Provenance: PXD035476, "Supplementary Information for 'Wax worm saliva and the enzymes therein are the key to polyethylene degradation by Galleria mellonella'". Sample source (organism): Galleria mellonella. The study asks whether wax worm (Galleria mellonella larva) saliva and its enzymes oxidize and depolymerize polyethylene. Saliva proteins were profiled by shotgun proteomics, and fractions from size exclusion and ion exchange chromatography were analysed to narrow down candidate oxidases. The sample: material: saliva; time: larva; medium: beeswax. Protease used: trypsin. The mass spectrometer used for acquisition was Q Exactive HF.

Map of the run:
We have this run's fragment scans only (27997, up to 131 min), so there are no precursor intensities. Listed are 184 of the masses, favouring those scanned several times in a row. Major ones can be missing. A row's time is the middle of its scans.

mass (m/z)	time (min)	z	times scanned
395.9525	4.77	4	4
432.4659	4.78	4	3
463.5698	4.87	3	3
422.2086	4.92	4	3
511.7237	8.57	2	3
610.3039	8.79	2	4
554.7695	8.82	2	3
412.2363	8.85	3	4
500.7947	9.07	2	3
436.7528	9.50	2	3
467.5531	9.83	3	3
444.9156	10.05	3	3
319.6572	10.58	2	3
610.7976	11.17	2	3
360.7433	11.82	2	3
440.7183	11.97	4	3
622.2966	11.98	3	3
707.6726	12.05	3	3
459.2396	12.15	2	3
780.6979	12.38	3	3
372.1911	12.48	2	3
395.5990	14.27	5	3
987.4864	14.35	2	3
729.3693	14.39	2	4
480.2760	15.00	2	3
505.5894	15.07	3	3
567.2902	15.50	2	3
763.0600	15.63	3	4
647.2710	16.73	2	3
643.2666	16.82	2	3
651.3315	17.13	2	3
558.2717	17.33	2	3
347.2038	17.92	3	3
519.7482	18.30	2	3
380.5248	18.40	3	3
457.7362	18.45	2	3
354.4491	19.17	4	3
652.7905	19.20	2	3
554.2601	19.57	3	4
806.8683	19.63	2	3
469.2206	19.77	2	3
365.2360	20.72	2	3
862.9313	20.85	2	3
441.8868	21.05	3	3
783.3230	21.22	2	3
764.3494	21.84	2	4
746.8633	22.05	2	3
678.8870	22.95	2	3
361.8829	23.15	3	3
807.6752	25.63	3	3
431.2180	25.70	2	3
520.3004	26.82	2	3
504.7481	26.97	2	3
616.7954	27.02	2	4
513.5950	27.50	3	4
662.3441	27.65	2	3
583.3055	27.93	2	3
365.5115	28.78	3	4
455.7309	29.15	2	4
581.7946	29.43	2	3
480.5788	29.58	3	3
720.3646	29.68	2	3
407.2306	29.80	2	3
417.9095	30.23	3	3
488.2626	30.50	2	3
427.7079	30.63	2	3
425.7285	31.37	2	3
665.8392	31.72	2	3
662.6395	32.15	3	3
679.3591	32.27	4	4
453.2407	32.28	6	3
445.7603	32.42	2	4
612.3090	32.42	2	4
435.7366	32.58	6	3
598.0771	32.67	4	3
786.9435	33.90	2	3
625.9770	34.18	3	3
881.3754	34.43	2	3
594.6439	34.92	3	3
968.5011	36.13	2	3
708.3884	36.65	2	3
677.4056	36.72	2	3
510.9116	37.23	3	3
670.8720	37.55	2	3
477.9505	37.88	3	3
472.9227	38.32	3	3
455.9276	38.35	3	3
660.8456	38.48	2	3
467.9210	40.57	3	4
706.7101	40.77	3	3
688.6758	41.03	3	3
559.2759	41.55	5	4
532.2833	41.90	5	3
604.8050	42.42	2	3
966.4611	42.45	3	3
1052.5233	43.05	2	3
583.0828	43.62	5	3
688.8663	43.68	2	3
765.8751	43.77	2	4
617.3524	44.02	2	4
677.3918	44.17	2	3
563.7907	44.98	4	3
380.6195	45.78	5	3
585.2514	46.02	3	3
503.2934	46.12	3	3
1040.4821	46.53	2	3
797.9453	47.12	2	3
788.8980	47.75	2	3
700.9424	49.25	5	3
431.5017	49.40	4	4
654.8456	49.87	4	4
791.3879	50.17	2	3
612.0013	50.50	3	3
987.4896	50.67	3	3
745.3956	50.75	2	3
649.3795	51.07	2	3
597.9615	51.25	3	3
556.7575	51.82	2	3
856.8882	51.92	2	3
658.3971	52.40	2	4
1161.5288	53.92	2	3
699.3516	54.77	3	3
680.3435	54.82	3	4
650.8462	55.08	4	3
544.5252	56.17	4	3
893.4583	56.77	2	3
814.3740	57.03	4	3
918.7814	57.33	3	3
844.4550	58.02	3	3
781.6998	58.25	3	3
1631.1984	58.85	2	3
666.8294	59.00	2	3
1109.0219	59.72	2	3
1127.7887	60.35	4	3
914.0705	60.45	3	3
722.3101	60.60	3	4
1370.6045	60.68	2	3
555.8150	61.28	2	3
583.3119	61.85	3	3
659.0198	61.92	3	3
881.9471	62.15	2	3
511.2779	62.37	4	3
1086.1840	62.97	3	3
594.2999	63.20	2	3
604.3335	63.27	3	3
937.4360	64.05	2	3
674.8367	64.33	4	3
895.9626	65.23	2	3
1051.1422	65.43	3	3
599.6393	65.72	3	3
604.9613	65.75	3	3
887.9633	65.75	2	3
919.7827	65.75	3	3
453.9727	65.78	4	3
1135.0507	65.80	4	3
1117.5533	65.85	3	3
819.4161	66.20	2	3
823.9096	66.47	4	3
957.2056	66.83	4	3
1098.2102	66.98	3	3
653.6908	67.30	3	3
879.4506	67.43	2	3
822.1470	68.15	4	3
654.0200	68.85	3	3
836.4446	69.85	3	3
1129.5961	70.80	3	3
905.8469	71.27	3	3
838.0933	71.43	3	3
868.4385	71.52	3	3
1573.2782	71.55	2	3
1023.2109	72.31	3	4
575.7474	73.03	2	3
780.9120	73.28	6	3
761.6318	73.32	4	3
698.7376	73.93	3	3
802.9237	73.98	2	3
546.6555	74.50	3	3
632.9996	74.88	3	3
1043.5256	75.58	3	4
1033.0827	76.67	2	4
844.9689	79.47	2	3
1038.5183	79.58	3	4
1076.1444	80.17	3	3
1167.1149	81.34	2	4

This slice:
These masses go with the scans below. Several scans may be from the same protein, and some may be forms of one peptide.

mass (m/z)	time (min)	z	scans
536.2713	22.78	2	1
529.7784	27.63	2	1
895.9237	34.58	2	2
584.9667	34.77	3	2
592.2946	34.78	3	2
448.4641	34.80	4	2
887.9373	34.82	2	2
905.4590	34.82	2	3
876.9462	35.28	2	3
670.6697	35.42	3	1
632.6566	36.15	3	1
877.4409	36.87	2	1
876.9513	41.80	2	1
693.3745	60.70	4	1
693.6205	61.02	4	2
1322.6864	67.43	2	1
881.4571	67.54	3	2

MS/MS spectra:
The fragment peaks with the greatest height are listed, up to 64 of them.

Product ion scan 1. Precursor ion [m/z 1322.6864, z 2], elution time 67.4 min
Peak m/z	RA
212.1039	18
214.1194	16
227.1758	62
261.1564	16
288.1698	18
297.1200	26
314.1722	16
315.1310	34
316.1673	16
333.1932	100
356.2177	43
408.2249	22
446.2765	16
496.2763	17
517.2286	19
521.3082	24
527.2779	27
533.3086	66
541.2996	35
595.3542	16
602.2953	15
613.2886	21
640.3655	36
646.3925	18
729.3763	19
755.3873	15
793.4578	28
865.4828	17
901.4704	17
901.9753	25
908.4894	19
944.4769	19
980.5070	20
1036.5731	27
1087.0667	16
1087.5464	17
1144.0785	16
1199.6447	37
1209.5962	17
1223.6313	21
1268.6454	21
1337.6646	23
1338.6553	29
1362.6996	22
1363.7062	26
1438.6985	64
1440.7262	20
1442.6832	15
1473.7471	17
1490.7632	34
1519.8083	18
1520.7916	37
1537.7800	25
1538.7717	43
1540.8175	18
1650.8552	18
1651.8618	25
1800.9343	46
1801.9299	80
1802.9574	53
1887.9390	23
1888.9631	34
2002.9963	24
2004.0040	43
Candidate: LIEANVDSPNVQYYKDFISIWK with an M+2 precursor (confidence 0.99)
From: Acidic juvenile hormone-suppressible protein 1 (LOC113516266, A0ABM3N002)
Fragment ions:
  333.1932 y2
  446.2765 y3
  533.3086 y4
  646.3925 y5
  793.4578 y6
  908.4894 y7
  1036.5731 y8
  1199.6447 y9
  1362.6996 y10
  1490.7632 y11
  1800.9343 y14
  1887.9390 y15
  944.4769 y15 2+
  2002.9963 y16
  1144.0785 y19 2+
  227.1758 b2
  356.2177 b3
  541.2996 b5
  640.3655 b6
  755.3873 b7
  316.1673 y2-NH3
  1473.7471 y11-NH3
  212.1039 int PN
  214.1194 int NV
  297.1200 int EAN-H2O
  314.1722 int IEA
  315.1310 int EAN
  602.2953 int PNVQY
  1363.7062 y10 M+1
  1801.9299 y14 M+1
  2004.0040 y16 M+1

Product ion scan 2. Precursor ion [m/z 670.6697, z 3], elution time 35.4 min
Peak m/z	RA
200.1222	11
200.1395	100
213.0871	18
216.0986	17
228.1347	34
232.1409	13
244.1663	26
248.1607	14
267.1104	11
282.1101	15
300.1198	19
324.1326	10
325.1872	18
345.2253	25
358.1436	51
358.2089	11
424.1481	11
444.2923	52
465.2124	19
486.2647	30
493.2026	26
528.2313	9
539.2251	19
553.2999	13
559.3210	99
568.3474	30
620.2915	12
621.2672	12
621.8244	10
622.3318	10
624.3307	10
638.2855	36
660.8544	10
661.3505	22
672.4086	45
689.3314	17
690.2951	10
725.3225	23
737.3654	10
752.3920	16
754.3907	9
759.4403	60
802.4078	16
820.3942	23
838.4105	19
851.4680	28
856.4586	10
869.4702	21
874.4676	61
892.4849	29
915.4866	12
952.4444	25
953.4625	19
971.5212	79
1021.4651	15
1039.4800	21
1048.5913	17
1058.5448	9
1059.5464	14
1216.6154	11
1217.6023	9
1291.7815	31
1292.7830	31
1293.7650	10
Candidate: NTGEHVSINSPDSIDVLGR (confidence 0.99)
From: Acidic juvenile hormone-suppressible protein 1 (LOC113516266, A0ABM3N002)
Fragment ions:
  232.1409 y2
  345.2253 y3
  444.2923 y4
  559.3210 y5
  672.4086 y6
  759.4403 y7
  874.4676 y8
  971.5212 y9
  486.2647 y9 2+
  1058.5448 y10
  216.0986 b2
  539.2251 b5
  638.2855 b6
  725.3225 b7
  838.4105 b8
  952.4444 b9
  1039.4800 b10
  856.4586 y8-H2O
  621.2672 b6-NH3
  820.3942 b8-H2O
  1021.4651 b10-H2O
  200.1395 int IN-CO
  213.0871 int PD
  228.1347 int IN
  267.1104 int EH
  282.1101 int SPD-H2O
  300.1198 int SPD
  324.1326 int GEH
  528.2313 int PDSID

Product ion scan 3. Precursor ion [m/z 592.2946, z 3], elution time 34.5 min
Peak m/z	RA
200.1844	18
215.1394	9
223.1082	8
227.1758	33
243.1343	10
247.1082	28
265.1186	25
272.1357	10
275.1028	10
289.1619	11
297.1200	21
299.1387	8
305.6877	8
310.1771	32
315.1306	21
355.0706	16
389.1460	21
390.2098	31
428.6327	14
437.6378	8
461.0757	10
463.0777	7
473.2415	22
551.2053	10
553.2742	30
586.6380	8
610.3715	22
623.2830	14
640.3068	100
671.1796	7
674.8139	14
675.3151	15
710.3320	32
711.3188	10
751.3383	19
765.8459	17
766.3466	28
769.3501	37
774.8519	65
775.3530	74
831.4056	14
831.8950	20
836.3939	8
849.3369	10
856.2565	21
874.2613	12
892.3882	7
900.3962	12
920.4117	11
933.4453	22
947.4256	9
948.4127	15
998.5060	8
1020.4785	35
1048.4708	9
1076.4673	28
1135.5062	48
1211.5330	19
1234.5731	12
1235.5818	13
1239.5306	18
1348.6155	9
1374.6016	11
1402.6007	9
Candidate: not identified

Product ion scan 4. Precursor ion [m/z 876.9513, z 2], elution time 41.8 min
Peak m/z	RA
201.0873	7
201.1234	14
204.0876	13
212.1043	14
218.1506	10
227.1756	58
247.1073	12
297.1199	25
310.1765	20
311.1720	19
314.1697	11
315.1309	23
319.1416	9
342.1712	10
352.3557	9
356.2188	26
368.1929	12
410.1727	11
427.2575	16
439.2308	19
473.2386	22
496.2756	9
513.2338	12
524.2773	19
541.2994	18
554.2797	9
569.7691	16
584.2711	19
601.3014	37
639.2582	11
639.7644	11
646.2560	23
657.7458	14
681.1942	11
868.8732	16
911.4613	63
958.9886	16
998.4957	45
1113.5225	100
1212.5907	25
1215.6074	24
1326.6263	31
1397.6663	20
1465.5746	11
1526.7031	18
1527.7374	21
Candidate: LIEANVDSPNVQYYK (confidence 0.90)
From: Acidic juvenile hormone-suppressible protein 1 (LOC113516266, A0ABM3N002)
Fragment ions:
  310.1765 y2
  473.2386 y3
  601.3014 y4
  911.4613 y7
  998.4957 y8
  1113.5225 y9
  1212.5907 y10
  1326.6263 y11
  1397.6663 y12
  1526.7031 y13
  227.1756 b2
  356.2188 b3
  427.2575 b4
  541.2994 b5
  584.2711 y4-NH3
  524.2773 b5-NH3
  201.0873 int EA
  212.1043 int PN
  297.1199 int EAN-H2O
  311.1720 int PNV
  314.1697 int IEA
  315.1309 int EAN
  439.2308 int PNVQ

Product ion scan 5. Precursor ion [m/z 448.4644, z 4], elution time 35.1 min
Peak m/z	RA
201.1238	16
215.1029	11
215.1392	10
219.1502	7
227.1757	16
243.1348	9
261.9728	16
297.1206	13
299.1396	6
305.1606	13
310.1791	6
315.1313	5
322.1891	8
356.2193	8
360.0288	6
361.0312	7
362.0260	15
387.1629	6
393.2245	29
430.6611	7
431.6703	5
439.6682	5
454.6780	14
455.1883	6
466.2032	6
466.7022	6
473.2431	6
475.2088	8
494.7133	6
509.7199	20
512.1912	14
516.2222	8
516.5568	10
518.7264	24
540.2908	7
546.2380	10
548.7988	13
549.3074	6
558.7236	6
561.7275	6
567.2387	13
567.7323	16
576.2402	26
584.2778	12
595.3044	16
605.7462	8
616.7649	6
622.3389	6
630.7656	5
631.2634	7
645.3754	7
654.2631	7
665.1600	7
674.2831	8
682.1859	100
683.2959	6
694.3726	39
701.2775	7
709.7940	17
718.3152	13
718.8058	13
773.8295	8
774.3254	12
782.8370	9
Candidate: unassigned

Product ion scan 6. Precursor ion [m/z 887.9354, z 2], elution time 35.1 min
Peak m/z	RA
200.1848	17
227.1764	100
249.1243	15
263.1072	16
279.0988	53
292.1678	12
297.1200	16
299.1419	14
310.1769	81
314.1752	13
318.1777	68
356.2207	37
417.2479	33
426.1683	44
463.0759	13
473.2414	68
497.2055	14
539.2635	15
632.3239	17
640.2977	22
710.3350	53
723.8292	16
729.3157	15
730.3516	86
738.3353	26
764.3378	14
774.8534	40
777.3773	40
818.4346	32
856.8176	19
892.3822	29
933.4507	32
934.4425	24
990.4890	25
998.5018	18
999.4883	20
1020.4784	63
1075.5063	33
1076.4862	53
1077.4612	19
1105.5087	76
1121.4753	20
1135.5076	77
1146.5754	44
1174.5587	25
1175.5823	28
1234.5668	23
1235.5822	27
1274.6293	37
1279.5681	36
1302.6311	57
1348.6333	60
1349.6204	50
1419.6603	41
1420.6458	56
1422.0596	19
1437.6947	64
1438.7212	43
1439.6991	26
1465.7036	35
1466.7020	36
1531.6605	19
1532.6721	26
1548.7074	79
Against scan 4, the neutral mass is about 21.97 Da heavier. The peaks in common include that scan's b2, b3, y2, y3 and y8. Moved by the same mass: scan 4's y9 to 1135.5076, y10 to 1234.5668, y12 to 1419.6603.
Candidate: LIEANVDSPNVQYYK, carrying a sodium ion in place of a proton (+21.982 Da) at an undetermined site (confidence 0.90)
From: Acidic juvenile hormone-suppressible protein 1 (LOC113516266, A0ABM3N002)
Fragment ions:
  310.1769 y2
  473.2414 y3
  998.5018 y8
  1135.5076 y9
  1234.5668 y10
  1348.6333 y11
  1419.6603 y12
  710.3350 y12 2+
  1548.7074 y13
  774.8534 y13 2+
  227.1764 b2
  356.2207 b3
  777.3773 b7
  1075.5063 b10
  1174.5587 b11
  1302.6311 b12
  1465.7036 b13
  292.1678 y2-H2O
  1531.6605 y13-NH3
  1146.5754 a11
  314.1752 int IEA
  1466.7020 b13 M+1
  1532.6721 y13-NH3 M+1

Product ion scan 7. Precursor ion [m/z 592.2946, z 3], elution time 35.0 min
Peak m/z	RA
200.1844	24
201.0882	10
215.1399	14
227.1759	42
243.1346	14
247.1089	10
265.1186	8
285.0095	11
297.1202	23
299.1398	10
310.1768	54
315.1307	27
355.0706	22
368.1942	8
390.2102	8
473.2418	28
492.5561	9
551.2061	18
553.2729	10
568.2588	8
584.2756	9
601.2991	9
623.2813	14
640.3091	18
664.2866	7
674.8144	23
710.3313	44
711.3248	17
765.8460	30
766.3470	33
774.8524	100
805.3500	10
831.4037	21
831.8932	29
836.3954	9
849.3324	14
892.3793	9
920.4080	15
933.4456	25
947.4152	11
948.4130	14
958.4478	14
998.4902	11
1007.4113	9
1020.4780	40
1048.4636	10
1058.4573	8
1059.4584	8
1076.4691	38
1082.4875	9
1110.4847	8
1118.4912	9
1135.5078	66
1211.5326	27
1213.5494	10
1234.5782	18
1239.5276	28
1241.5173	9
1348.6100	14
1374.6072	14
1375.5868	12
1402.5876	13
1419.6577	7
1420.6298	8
The same neutral mass and time as scan 6, whose y3, y8, y9, y10, y11, y12, y12 2+ and y13 2+ are here too. So it is probably the same peptide, although on its own this scan gives no match.
Candidate: unassigned

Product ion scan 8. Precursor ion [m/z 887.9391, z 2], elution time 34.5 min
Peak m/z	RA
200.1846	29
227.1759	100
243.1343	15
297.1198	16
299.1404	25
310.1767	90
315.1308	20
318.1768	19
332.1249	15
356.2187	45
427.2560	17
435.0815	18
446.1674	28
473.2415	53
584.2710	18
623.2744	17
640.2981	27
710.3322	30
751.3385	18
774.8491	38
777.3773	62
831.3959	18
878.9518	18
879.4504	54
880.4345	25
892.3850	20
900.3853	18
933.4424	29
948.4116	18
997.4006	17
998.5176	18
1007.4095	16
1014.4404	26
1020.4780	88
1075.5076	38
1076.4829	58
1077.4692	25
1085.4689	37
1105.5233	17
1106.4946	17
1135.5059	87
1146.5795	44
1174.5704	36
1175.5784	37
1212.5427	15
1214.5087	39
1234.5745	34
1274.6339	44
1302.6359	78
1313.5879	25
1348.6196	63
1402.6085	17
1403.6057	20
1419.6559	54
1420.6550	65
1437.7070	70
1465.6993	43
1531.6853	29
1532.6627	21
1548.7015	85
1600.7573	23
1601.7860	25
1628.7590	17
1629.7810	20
Same precursor as scan 6. Recurring here: scan 6's y3, y9, y10, y11, y12, y12 2+, y13 and y13 2+.
Candidate: LIEANVDSPNVQYYK with a sodium ion in place of a proton (+21.982 Da) (unlocalised) (confidence 0.90)
From: Acidic juvenile hormone-suppressible protein 1 (LOC113516266, A0ABM3N002)
Fragment ions:
  310.1767 y2
  473.2415 y3
  1135.5059 y9
  1234.5745 y10
  1348.6196 y11
  1419.6559 y12
  710.3322 y12 2+
  1548.7015 y13
  774.8491 y13 2+
  831.3959 y14 2+
  227.1759 b2
  356.2187 b3
  427.2560 b4
  777.3773 b7
  1075.5076 b10
  1174.5704 b11
  1302.6359 b12
  1465.6993 b13
  1628.7590 b14
  584.2710 y4-NH3
  1146.5795 a11
  1274.6339 a12
  1437.7070 a13
  1600.7573 a14
  243.1343 int IE
  297.1198 int EAN-H2O
  315.1308 int EAN
  1175.5784 b11 M+1
  1420.6550 y12 M+1

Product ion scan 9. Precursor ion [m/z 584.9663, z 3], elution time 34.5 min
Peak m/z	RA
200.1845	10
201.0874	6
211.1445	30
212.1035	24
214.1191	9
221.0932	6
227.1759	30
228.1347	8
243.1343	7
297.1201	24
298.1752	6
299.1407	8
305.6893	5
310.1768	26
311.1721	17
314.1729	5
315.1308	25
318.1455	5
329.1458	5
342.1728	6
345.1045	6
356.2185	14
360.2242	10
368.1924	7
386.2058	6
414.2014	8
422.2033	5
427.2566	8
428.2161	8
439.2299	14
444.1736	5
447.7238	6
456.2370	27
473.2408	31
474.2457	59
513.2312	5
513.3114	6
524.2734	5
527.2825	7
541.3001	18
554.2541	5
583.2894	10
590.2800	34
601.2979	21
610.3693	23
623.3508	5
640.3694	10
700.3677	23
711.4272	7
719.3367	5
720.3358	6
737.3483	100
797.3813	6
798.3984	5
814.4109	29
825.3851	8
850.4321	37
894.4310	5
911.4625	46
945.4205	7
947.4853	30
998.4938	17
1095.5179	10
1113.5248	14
The same neutral mass as scan 4, in a different charge state, but 7 min earlier. Shared peaks include scan 4's b4, b5, y2, y3, y4, y7, y8 and y9.
Candidate: LIEANVDSPNVQYYK (confidence 0.99)
From: Acidic juvenile hormone-suppressible protein 1 (LOC113516266, A0ABM3N002)
Fragment ions:
  310.1768 y2
  473.2408 y3
  601.2979 y4
  700.3677 y5
  814.4109 y6
  911.4625 y7
  456.2370 y7 2+
  998.4938 y8
  1113.5248 y9
  227.1759 b2
  356.2185 b3
  427.2566 b4
  541.3001 b5
  640.3694 b6
  583.2894 y4-H2O
  342.1728 y5-NH3 2+
  797.3813 y6-NH3
  894.4310 y7-NH3
  447.7238 y7-NH3 2+
  1095.5179 y9-H2O
  524.2734 b5-NH3
  297.1201 int EAN-H2O
  311.1721 int PNV
  314.1729 int IEA
  315.1308 int EAN
  329.1458 int NVD
  414.2014 int EANV
  428.2161 int IEAN
  439.2299 int PNVQ

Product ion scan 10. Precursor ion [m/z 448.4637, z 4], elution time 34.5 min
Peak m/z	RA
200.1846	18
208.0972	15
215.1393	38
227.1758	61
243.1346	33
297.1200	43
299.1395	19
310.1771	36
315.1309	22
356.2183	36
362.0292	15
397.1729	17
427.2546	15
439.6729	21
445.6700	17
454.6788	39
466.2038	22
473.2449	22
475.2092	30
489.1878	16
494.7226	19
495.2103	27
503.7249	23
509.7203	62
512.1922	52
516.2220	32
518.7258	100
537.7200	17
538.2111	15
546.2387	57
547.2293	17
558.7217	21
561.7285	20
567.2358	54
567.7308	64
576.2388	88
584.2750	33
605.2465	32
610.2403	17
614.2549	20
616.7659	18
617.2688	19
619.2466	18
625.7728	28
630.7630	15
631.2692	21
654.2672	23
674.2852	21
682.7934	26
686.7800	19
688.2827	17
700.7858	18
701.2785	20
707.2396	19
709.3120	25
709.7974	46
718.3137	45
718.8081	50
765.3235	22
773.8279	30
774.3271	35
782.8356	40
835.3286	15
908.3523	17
Candidate: unidentified

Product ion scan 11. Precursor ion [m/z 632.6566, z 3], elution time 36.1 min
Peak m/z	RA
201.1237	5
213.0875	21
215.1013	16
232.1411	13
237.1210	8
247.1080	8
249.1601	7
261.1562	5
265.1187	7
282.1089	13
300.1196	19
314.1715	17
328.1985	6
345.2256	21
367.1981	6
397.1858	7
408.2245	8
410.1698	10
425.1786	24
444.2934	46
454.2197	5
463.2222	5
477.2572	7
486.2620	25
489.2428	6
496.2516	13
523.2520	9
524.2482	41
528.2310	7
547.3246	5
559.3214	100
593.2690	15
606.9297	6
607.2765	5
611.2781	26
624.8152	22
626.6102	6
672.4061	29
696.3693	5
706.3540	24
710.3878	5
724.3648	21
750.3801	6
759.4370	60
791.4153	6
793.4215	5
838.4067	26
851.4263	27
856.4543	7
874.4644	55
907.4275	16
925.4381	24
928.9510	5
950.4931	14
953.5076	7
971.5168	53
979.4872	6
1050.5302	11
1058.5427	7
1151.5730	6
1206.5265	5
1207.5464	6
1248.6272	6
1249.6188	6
Relative to scan 2, this peptide measures about 114.04 Da lighter. Recurring here: scan 2's y4, y5, y6, y7, y8, y9, y9 2+ and y10. Shifted by that mass: scan 2's b5 to 425.1786 (b4 here), b6 to 524.2482 (b5 here), b7 to 611.2781 (b6 here), b8 to 724.3648 (b7 here), b9 to 838.4067 (b8 here).
Candidate: TGEHVSINSPDSIDVLGR (confidence 0.99)
From: Acidic juvenile hormone-suppressible protein 1 (LOC113516266, A0ABM3N002)
Fragment ions:
  232.1411 y2
  345.2256 y3
  444.2934 y4
  559.3214 y5
  672.4061 y6
  759.4370 y7
  874.4644 y8
  971.5168 y9
  486.2620 y9 2+
  1058.5427 y10
  425.1786 b4
  524.2482 b5
  611.2781 b6
  724.3648 b7
  838.4067 b8
  925.4381 b9
  463.2222 b9 2+
  328.1985 y3-NH3
  856.4543 y8-H2O
  953.5076 y9-H2O
  477.2572 y9-H2O 2+
  593.2690 b6-H2O
  706.3540 b7-H2O
  907.4275 b9-H2O
  454.2197 b9-H2O 2+
  397.1858 a4
  496.2516 a5
  696.3693 a7
  201.1237 int SI
  213.0875 int PD
  215.1013 int DV
  282.1089 int SPD-H2O
  300.1196 int SPD
  528.2310 int PDSID

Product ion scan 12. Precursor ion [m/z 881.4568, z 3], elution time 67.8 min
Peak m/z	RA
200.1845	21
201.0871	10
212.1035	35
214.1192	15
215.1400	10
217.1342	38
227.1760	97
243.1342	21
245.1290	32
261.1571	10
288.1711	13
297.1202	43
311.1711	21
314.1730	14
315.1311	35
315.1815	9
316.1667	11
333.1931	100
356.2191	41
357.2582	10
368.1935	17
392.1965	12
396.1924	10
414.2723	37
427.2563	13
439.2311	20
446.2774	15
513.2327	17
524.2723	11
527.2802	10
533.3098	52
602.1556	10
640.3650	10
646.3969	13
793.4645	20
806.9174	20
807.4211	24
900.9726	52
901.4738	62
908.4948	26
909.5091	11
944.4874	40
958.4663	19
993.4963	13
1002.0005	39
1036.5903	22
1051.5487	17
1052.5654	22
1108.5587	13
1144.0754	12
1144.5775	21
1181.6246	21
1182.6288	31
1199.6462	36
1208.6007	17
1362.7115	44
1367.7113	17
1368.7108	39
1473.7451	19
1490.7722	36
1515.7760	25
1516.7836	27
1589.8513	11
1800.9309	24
Against scan 4, the neutral mass is about 889.46 Da heavier. The peaks in common include that scan's b2, b3 and b4. Moved by the same mass: scan 4's y2 to 1199.6462 (y9 here), y3 to 1362.7115 (y10 here), y4 to 1490.7722 (y11 here), y7 to 1800.9309 (y14 here).
Candidate: LIEANVDSPNVQYYKDFISIWK (confidence 0.99)
From: Acidic juvenile hormone-suppressible protein 1 (LOC113516266, A0ABM3N002)
Fragment ions:
  333.1931 y2
  446.2774 y3
  533.3098 y4
  646.3969 y5
  793.4645 y6
  908.4948 y7
  1036.5903 y8
  1199.6462 y9
  1362.7115 y10
  1490.7722 y11
  1589.8513 y12
  1800.9309 y14
  900.9726 y14 2+
  944.4874 y15 2+
  1002.0005 y16 2+
  1108.5587 y18 2+
  1144.0754 y19 2+
  1208.6007 y20 2+
  227.1760 b2
  356.2191 b3
  427.2563 b4
  640.3650 b6
  315.1815 y2-H2O
  316.1667 y2-NH3
  1182.6288 y9-NH3
  1473.7451 y11-NH3
  993.4963 y16-NH3 2+
  524.2723 b5-NH3
  201.0871 int EA
  212.1035 int PN
  214.1192 int NV
  215.1400 int IE-CO
  243.1342 int IE
  297.1202 int EAN-H2O
  311.1711 int PNV
  314.1730 int IEA
  315.1311 int EAN
  439.2311 int PNVQ
  901.4738 y14 2+ M+1
  1144.5775 y19 2+ M+1

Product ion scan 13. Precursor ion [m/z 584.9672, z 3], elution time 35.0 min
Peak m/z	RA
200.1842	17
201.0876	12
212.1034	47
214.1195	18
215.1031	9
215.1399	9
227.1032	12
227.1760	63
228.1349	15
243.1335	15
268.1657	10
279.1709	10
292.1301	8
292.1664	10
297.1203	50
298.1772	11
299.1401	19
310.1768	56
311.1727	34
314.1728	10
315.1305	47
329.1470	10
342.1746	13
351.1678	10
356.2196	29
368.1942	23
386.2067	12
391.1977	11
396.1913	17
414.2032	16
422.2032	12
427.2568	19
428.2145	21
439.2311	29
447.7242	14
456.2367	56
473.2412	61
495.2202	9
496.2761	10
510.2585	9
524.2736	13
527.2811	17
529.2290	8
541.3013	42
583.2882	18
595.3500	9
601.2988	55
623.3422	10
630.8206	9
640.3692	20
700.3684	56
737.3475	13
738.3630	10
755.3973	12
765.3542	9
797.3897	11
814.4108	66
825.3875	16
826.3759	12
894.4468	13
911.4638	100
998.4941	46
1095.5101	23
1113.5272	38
The same precursor as scan 9. The peaks in common include scan 9's y3, y4, y5, y6, y7, y7 2+, y8 and y9.
Candidate: LIEANVDSPNVQYYK (confidence 0.99)
From: Acidic juvenile hormone-suppressible protein 1 (LOC113516266, A0ABM3N002)
Fragment ions:
  310.1768 y2
  473.2412 y3
  601.2988 y4
  700.3684 y5
  814.4108 y6
  911.4638 y7
  456.2367 y7 2+
  998.4941 y8
  1113.5272 y9
  227.1760 b2
  356.2196 b3
  427.2568 b4
  541.3013 b5
  640.3692 b6
  755.3973 b7
  292.1664 y2-H2O
  583.2882 y4-H2O
  342.1746 y5-NH3 2+
  797.3897 y6-NH3
  894.4468 y7-NH3
  447.7242 y7-NH3 2+
  1095.5101 y9-H2O
  524.2736 b5-NH3
  623.3422 b6-NH3
  738.3630 b7-NH3
  201.0876 int EA
  212.1034 int PN
  214.1195 int NV
  215.1031 int VD
  215.1399 int IE-CO
  228.1349 int VQ
  243.1335 int IE
  292.1301 int QY
  297.1203 int EAN-H2O
  311.1727 int PNV
  314.1728 int IEA
  315.1305 int EAN
  329.1470 int NVD
  391.1977 int VQY
  414.2032 int EANV
  428.2145 int IEAN
  439.2311 int PNVQ
  765.3542 int PNVQYY

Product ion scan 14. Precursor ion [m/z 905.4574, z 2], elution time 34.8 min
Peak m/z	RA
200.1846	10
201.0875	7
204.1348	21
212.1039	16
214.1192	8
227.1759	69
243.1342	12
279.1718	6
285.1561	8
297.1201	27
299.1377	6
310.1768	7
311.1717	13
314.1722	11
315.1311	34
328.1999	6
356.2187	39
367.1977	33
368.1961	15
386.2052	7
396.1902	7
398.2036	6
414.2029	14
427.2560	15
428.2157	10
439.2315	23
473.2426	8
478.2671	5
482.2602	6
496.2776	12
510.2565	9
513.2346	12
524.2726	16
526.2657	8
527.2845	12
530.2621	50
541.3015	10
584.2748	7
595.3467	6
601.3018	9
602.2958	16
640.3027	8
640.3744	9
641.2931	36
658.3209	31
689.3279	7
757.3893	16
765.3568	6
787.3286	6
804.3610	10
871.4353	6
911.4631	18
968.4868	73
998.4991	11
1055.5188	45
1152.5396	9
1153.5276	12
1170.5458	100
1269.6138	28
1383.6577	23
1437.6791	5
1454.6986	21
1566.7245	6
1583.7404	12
Candidate: unassigned

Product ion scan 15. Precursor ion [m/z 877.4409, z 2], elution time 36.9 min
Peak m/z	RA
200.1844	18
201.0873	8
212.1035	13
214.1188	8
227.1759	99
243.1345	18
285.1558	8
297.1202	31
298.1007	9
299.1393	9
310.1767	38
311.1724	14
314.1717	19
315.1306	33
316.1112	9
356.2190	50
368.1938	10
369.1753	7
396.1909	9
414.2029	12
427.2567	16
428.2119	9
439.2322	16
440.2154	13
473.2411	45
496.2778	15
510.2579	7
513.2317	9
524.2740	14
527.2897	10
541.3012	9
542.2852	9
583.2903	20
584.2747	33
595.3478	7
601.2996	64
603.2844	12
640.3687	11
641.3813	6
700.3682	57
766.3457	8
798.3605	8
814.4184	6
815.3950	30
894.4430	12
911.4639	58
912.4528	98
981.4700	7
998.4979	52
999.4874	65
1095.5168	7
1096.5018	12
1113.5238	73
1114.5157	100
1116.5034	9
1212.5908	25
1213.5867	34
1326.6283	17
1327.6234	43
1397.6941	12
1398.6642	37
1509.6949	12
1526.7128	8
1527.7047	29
Compared with scan 4, the neutral mass is about 0.98 Da heavier. Shared peaks include that scan's b2, b3, b4, b5, y2, y3 and y4. Shifted by that mass: that scan's y7 to 912.4528, y8 to 999.4874, y9 to 1114.5157, y10 to 1213.5867, y11 to 1327.6234.
Candidate: LIEANVDSPN[Deamidated]VQYYK (confidence 0.60); or LIEAN[Deamidated]VDSPNVQYYK (confidence 0.35)
The fragments leave the site open.
From: Acidic juvenile hormone-suppressible protein 1 (LOC113516266, A0ABM3N002)
Fragment ions under the best match:
  310.1767 y2
  473.2411 y3
  601.2996 y4
  700.3682 y5
  815.3950 y6
  912.4528 y7
  999.4874 y8
  1114.5157 y9
  1213.5867 y10
  1327.6234 y11
  1398.6642 y12
  1527.7047 y13
  227.1759 b2
  356.2190 b3
  427.2567 b4
  541.3012 b5
  640.3687 b6
  583.2903 y4-H2O
  584.2747 y4-NH3
  798.3605 y6-NH3
  981.4700 y8-H2O
  1096.5018 y9-H2O
  1509.6949 y13-H2O
  524.2740 b5-NH3
  201.0873 int EA
  214.1188 int NV
  243.1345 int IE
  285.1558 int ANV
  297.1202 int EAN-H2O
  314.1717 int IEA
  315.1306 int EAN
  414.2029 int EANV
  440.2154 int PN[Deamidated]VQ
  766.3457 int PN[Deamidated]VQYY

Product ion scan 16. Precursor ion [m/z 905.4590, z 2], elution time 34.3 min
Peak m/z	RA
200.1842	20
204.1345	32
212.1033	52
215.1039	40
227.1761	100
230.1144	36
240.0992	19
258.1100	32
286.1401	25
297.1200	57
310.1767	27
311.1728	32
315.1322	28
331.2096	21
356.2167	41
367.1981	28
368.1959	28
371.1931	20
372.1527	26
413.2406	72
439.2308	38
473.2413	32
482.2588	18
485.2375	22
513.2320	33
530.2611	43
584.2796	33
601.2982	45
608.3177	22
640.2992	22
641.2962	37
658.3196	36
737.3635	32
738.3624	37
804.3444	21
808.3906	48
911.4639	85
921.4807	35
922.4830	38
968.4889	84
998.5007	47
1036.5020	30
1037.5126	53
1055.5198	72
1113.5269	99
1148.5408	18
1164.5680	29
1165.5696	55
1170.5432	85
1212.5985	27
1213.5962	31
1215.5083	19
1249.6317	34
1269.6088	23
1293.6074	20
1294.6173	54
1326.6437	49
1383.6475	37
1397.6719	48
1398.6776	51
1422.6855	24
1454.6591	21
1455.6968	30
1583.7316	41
Candidate: LIE[Carbamidomethyl]ANVDSPNVQYYK (confidence 0.45); or LIEANVDSPNVQYYK[Carbamidomethyl] (confidence 0.25); or something unlisted (confidence 0.30)
The fragments leave the site open.
From: Acidic juvenile hormone-suppressible protein 1 (LOC113516266, A0ABM3N002), if the peptide is right
Fragment ions under the best match:
  310.1767 y2
  473.2413 y3
  601.2982 y4
  911.4639 y7
  998.5007 y8
  1113.5269 y9
  1212.5985 y10
  1326.6437 y11
  1397.6719 y12
  1583.7316 y13
  227.1761 b2
  413.2406 b3
  584.2796 y4-NH3
  311.1728 int PNV
  371.1931 int IE[Carbamidomethyl]A
  372.1527 int E[Carbamidomethyl]AN
  439.2308 int PNVQ
  485.2375 int IE[Carbamidomethyl]AN
  1213.5962 y10 M+1
  1398.6776 y12 M+1

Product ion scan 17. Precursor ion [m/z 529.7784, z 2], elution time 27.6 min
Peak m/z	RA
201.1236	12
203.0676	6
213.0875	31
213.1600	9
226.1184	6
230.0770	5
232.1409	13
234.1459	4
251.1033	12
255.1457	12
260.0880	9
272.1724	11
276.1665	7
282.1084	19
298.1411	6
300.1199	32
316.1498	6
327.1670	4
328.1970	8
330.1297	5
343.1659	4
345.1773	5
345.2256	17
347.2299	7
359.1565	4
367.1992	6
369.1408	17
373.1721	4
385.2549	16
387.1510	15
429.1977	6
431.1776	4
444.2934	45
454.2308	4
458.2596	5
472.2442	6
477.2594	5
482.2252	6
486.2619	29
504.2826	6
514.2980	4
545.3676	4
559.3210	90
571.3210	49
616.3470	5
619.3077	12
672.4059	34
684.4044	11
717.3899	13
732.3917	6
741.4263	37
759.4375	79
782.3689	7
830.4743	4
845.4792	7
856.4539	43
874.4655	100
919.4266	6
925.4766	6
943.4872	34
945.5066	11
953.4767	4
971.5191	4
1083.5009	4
Relative to scan 11, the neutral mass is about 837.41 Da lighter. The peaks in common include that scan's y3, y4, y5, y6, y7, y8, y9 and y9 2+.
Candidate: SPDSIDVLGR (confidence 0.99)
From: Acidic juvenile hormone-suppressible protein 1 (LOC113516266, A0ABM3N002)
Fragment ions:
  232.1409 y2
  345.2256 y3
  444.2934 y4
  559.3210 y5
  672.4059 y6
  759.4375 y7
  874.4655 y8
  971.5191 y9
  486.2619 y9 2+
  300.1199 b3
  387.1510 b4
  328.1970 y3-NH3
  741.4263 y7-H2O
  856.4539 y8-H2O
  477.2594 y9-H2O 2+
  282.1084 b3-H2O
  369.1408 b4-H2O
  482.2252 b5-H2O
  359.1565 a4
  201.1236 int SI
  203.0676 int DS
  213.0875 int PD
  213.1600 int VL
  298.1411 int DSI-H2O
  316.1498 int DSI
  431.1776 int DSID

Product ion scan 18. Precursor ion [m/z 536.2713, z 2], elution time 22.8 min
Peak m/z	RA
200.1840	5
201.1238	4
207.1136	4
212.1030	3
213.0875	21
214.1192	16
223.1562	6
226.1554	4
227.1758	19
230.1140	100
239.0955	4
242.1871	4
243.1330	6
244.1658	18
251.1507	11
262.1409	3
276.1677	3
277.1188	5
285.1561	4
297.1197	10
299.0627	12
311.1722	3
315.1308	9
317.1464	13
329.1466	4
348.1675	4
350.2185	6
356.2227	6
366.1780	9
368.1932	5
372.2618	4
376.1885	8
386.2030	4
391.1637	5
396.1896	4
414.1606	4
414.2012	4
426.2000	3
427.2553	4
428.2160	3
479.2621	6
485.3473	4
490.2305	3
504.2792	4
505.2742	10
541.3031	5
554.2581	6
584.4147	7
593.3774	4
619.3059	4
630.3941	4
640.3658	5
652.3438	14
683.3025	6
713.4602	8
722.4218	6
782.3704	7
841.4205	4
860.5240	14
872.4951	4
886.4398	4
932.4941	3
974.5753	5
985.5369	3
Relative to scan 9, the neutral mass is about 681.35 Da lighter. The peaks in common include scan 9's b2, b3, b4, b5 and b6. Shifted by that mass: that scan's y7 to 230.1140 (y2 here), y8 to 317.1464 (y3 here).
Candidate: LIEANVDSPN (confidence 0.99)
From: Acidic juvenile hormone-suppressible protein 1 (LOC113516266, A0ABM3N002)
Fragment ions:
  230.1140 y2
  317.1464 y3
  227.1758 b2
  356.2227 b3
  427.2553 b4
  541.3031 b5
  640.3658 b6
  212.1030 y2-H2O
  213.0875 y2-NH3
  414.1606 y4-H2O
  285.1561 int ANV
  297.1197 int EAN-H2O
  315.1308 int EAN
  329.1466 int NVD
  414.2012 int EANV
  428.2160 int IEAN

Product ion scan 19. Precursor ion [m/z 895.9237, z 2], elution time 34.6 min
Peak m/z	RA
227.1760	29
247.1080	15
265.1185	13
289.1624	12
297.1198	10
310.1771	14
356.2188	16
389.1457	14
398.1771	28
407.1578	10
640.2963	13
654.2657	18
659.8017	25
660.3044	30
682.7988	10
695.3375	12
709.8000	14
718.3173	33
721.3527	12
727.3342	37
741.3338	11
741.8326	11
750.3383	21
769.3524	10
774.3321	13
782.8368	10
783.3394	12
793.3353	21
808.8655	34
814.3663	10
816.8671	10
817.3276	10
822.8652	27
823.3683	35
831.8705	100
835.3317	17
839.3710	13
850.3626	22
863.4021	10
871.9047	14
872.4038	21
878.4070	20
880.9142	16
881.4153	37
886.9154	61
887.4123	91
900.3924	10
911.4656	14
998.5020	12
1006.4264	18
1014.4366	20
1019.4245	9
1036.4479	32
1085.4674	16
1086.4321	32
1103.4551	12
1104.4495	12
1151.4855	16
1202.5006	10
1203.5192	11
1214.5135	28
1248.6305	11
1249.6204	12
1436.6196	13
Relative to scan 4, this peptide measures about 37.94 Da heavier. The peaks in common include that scan's b2, b3, y2, y7 and y8. Moved by the same mass: scan 4's y9 to 1151.4855.
Candidate: LIEANVDSPNVQYYK + a potassium ion in place of a proton (+37.956 Da) (site open) (confidence 0.90)
From: Acidic juvenile hormone-suppressible protein 1 (LOC113516266, A0ABM3N002)
Fragment ions:
  310.1771 y2
  911.4656 y7
  998.5020 y8
  1151.4855 y9
  682.7988 y11 2+
  718.3173 y12 2+
  782.8368 y13 2+
  227.1760 b2
  356.2188 b3
  709.8000 y12-NH3 2+
  774.3321 y13-NH3 2+
  886.9154 precursor-H2O 2+
  887.4123 precursor-NH3 2+
  783.3394 y13 2+ M+1

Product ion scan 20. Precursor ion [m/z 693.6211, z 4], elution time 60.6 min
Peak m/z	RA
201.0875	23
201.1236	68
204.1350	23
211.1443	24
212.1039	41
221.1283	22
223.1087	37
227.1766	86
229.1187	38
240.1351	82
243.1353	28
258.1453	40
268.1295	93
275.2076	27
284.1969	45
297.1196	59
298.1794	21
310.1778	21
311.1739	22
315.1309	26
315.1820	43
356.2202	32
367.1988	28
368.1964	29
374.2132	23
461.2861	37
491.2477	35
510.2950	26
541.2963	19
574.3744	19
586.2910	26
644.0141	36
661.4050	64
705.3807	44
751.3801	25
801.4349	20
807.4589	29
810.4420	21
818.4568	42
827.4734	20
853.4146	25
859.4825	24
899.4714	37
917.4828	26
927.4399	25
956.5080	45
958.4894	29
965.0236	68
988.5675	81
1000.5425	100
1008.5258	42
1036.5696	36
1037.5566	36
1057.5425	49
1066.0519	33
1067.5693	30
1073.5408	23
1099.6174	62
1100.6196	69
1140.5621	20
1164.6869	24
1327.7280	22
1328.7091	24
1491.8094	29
Candidate: LIEANVDSPNVQYYKDFISIWKK with an M+1 precursor (confidence 0.99)
From: Acidic juvenile hormone-suppressible protein 1 (LOC113516266, A0ABM3N002)
Fragment ions:
  275.2076 y2
  461.2861 y3
  574.3744 y4
  661.4050 y5
  1036.5696 y8
  1164.6869 y9
  1327.7280 y10
  859.4825 y13 2+
  965.0236 y15 2+
  1008.5258 y16 2+
  1066.0519 y17 2+
  227.1766 b2
  356.2202 b3
  541.2963 b5
  801.4349 y12-NH3 2+
  956.5080 y15-NH3 2+
  1057.5425 y17-NH3 2+
  297.1196 int EAN-H2O
  311.1739 int PNV
  315.1309 int EAN

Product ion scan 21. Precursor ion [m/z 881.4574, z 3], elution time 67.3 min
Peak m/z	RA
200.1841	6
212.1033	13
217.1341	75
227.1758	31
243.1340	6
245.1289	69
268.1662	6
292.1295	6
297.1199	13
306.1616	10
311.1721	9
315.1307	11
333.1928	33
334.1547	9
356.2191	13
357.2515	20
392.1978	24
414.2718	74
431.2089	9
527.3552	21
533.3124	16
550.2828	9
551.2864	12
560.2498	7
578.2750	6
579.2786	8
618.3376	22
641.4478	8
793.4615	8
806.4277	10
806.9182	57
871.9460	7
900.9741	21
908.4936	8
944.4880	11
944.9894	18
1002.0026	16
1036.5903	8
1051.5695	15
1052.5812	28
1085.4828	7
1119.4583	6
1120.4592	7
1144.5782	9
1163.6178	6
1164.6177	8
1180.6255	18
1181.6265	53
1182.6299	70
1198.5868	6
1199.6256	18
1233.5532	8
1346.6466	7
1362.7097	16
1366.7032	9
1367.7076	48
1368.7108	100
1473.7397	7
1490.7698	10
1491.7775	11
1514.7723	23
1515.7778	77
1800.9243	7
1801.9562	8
Same precursor as scan 12. Shared peaks include that scan's y7, y8, y10, y11, y14, y14 2+, y15 2+ and y16 2+.
Candidate: LIEANVDSPNVQYYKDFISIWK (confidence 0.99)
From: Acidic juvenile hormone-suppressible protein 1 (LOC113516266, A0ABM3N002)
Fragment ions:
  333.1928 y2
  533.3124 y4
  793.4615 y6
  908.4936 y7
  1036.5903 y8
  1362.7097 y10
  1490.7698 y11
  1800.9243 y14
  900.9741 y14 2+
  944.4880 y15 2+
  1002.0026 y16 2+
  227.1758 b2
  356.2191 b3
  1181.6265 y9-H2O
  1182.6299 y9-NH3
  1473.7397 y11-NH3
  297.1199 int EAN-H2O
  311.1721 int PNV
  315.1307 int EAN
  944.9894 y15 2+ M+1
  1491.7775 y11 M+1

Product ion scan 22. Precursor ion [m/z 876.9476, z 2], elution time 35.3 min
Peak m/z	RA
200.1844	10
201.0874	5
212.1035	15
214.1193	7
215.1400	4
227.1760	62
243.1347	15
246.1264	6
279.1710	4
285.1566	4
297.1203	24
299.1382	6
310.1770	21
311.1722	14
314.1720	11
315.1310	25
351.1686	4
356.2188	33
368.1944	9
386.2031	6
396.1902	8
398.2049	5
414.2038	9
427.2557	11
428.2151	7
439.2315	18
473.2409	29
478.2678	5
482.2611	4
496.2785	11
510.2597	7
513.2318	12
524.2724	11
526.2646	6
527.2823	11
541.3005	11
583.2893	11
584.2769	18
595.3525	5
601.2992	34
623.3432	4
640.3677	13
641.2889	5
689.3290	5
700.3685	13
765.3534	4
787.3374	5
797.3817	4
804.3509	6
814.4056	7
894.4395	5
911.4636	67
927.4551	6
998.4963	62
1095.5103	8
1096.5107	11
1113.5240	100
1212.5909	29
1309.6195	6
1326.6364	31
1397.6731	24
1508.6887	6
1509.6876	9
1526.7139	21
Same neutral mass as scan 13, at another charge and at about the same time. The peaks in common include scan 13's y2, y3, y4, y5, y6, y7, y8 and y9.
Candidate: LIEANVDSPNVQYYK (confidence 0.99)
From: Acidic juvenile hormone-suppressible protein 1 (LOC113516266, A0ABM3N002)
Fragment ions:
  310.1770 y2
  473.2409 y3
  601.2992 y4
  700.3685 y5
  814.4056 y6
  911.4636 y7
  998.4963 y8
  1113.5240 y9
  1212.5909 y10
  1326.6364 y11
  1397.6731 y12
  1526.7139 y13
  227.1760 b2
  356.2188 b3
  427.2557 b4
  541.3005 b5
  640.3677 b6
  583.2893 y4-H2O
  584.2769 y4-NH3
  797.3817 y6-NH3
  894.4395 y7-NH3
  1095.5103 y9-H2O
  1309.6195 y11-NH3
  1509.6876 y13-NH3
  524.2724 b5-NH3
  623.3432 b6-NH3
  201.0874 int EA
  212.1035 int PN
  214.1193 int NV
  215.1400 int IE-CO
  243.1347 int IE
  285.1566 int ANV
  297.1203 int EAN-H2O
  299.1382 int SPN
  311.1722 int PNV
  314.1720 int IEA
  315.1310 int EAN
  398.2049 int SPNV
  428.2151 int IEAN
  439.2315 int PNVQ
  765.3534 int PNVQYY
  1096.5107 y9-H2O M+1

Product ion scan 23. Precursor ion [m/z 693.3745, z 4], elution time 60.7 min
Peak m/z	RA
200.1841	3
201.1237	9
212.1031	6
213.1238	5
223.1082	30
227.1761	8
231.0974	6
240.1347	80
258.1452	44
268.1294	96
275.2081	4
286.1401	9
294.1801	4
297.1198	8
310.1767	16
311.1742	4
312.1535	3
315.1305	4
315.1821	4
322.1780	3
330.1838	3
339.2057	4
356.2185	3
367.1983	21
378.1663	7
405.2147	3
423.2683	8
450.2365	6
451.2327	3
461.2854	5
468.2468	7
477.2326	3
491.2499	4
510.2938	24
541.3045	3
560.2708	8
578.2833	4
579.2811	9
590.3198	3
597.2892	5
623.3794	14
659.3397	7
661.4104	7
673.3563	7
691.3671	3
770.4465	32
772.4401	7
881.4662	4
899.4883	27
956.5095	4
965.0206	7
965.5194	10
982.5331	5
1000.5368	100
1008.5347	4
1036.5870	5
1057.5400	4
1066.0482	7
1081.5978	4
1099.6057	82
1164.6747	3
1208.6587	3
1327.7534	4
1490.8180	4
Against scan 21, the neutral mass is about 128.12 Da heavier. The peaks in common include that scan's b2 and b3. Moved by the same mass, divided by the ion's charge: that scan's y10 to 1490.8180 (y11 here), y14 2+ to 965.0206 (y15 2+ here), y15 2+ to 1008.5347 (y16 2+ here), y16 2+ to 1066.0482 (y17 2+ here).
Candidate: LIEANVDSPNVQYYKDFISIWKK (confidence 0.90)
From: Acidic juvenile hormone-suppressible protein 1 (LOC113516266, A0ABM3N002)
Fragment ions:
  275.2081 y2
  461.2854 y3
  661.4104 y5
  1036.5870 y8
  1164.6747 y9
  1327.7534 y10
  1490.8180 y11
  965.0206 y15 2+
  1008.5347 y16 2+
  1066.0482 y17 2+
  227.1761 b2
  356.2185 b3
  541.3045 b5
  956.5095 y15-NH3 2+
  1057.5400 y17-NH3 2+
  965.5194 y15 2+ M+1

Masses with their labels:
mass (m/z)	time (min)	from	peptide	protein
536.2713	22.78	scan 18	LIEANVDSPN	Acidic juvenile hormone-suppressible protein 1 (A0ABM3N002)
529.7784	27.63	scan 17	SPDSIDVLGR	Acidic juvenile hormone-suppressible protein 1 (A0ABM3N002)
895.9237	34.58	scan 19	LIEANVDSPNVQYYK with a potassium ion in place of a proton (+37.956 Da) (unlocalised)	Acidic juvenile hormone-suppressible protein 1 (A0ABM3N002)
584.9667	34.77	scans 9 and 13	LIEANVDSPNVQYYK	Acidic juvenile hormone-suppressible protein 1 (A0ABM3N002)
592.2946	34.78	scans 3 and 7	unknown	-
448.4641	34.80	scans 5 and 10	unknown	-
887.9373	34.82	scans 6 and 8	LIEANVDSPNVQYYK + a sodium ion in place of a proton (+21.982 Da) (site open)	Acidic juvenile hormone-suppressible protein 1 (A0ABM3N002)
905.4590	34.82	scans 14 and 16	LIE[Carbamidomethyl]ANVDSPNVQYYK (only a guess)	Acidic juvenile hormone-suppressible protein 1 (A0ABM3N002), if the peptide is right
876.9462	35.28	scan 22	LIEANVDSPNVQYYK	Acidic juvenile hormone-suppressible protein 1 (A0ABM3N002)
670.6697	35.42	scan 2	NTGEHVSINSPDSIDVLGR	Acidic juvenile hormone-suppressible protein 1 (A0ABM3N002)
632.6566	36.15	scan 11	TGEHVSINSPDSIDVLGR	Acidic juvenile hormone-suppressible protein 1 (A0ABM3N002)
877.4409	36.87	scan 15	LIEANVDSPN[Deamidated]VQYYK (site uncertain)	Acidic juvenile hormone-suppressible protein 1 (A0ABM3N002)
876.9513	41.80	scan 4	LIEANVDSPNVQYYK	Acidic juvenile hormone-suppressible protein 1 (A0ABM3N002)
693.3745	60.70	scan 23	LIEANVDSPNVQYYKDFISIWKK	Acidic juvenile hormone-suppressible protein 1 (A0ABM3N002)
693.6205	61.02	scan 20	LIEANVDSPNVQYYKDFISIWKK with an M+1 precursor	Acidic juvenile hormone-suppressible protein 1 (A0ABM3N002)
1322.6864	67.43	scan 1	LIEANVDSPNVQYYKDFISIWK with an M+2 precursor	Acidic juvenile hormone-suppressible protein 1 (A0ABM3N002)
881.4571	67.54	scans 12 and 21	LIEANVDSPNVQYYKDFISIWK	Acidic juvenile hormone-suppressible protein 1 (A0ABM3N002)

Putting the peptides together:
- Scans 1, 2, 4, 6, 8, 9, 11, 12, 13, 15, 17, 18, 19, 20, 21, 22 and 23: 7 peptides of Acidic juvenile hormone-suppressible protein 1 (LOC113516266, A0ABM3N002). These scans cover residues 349-390 of its 706 residues. Scan 16 may belong here too.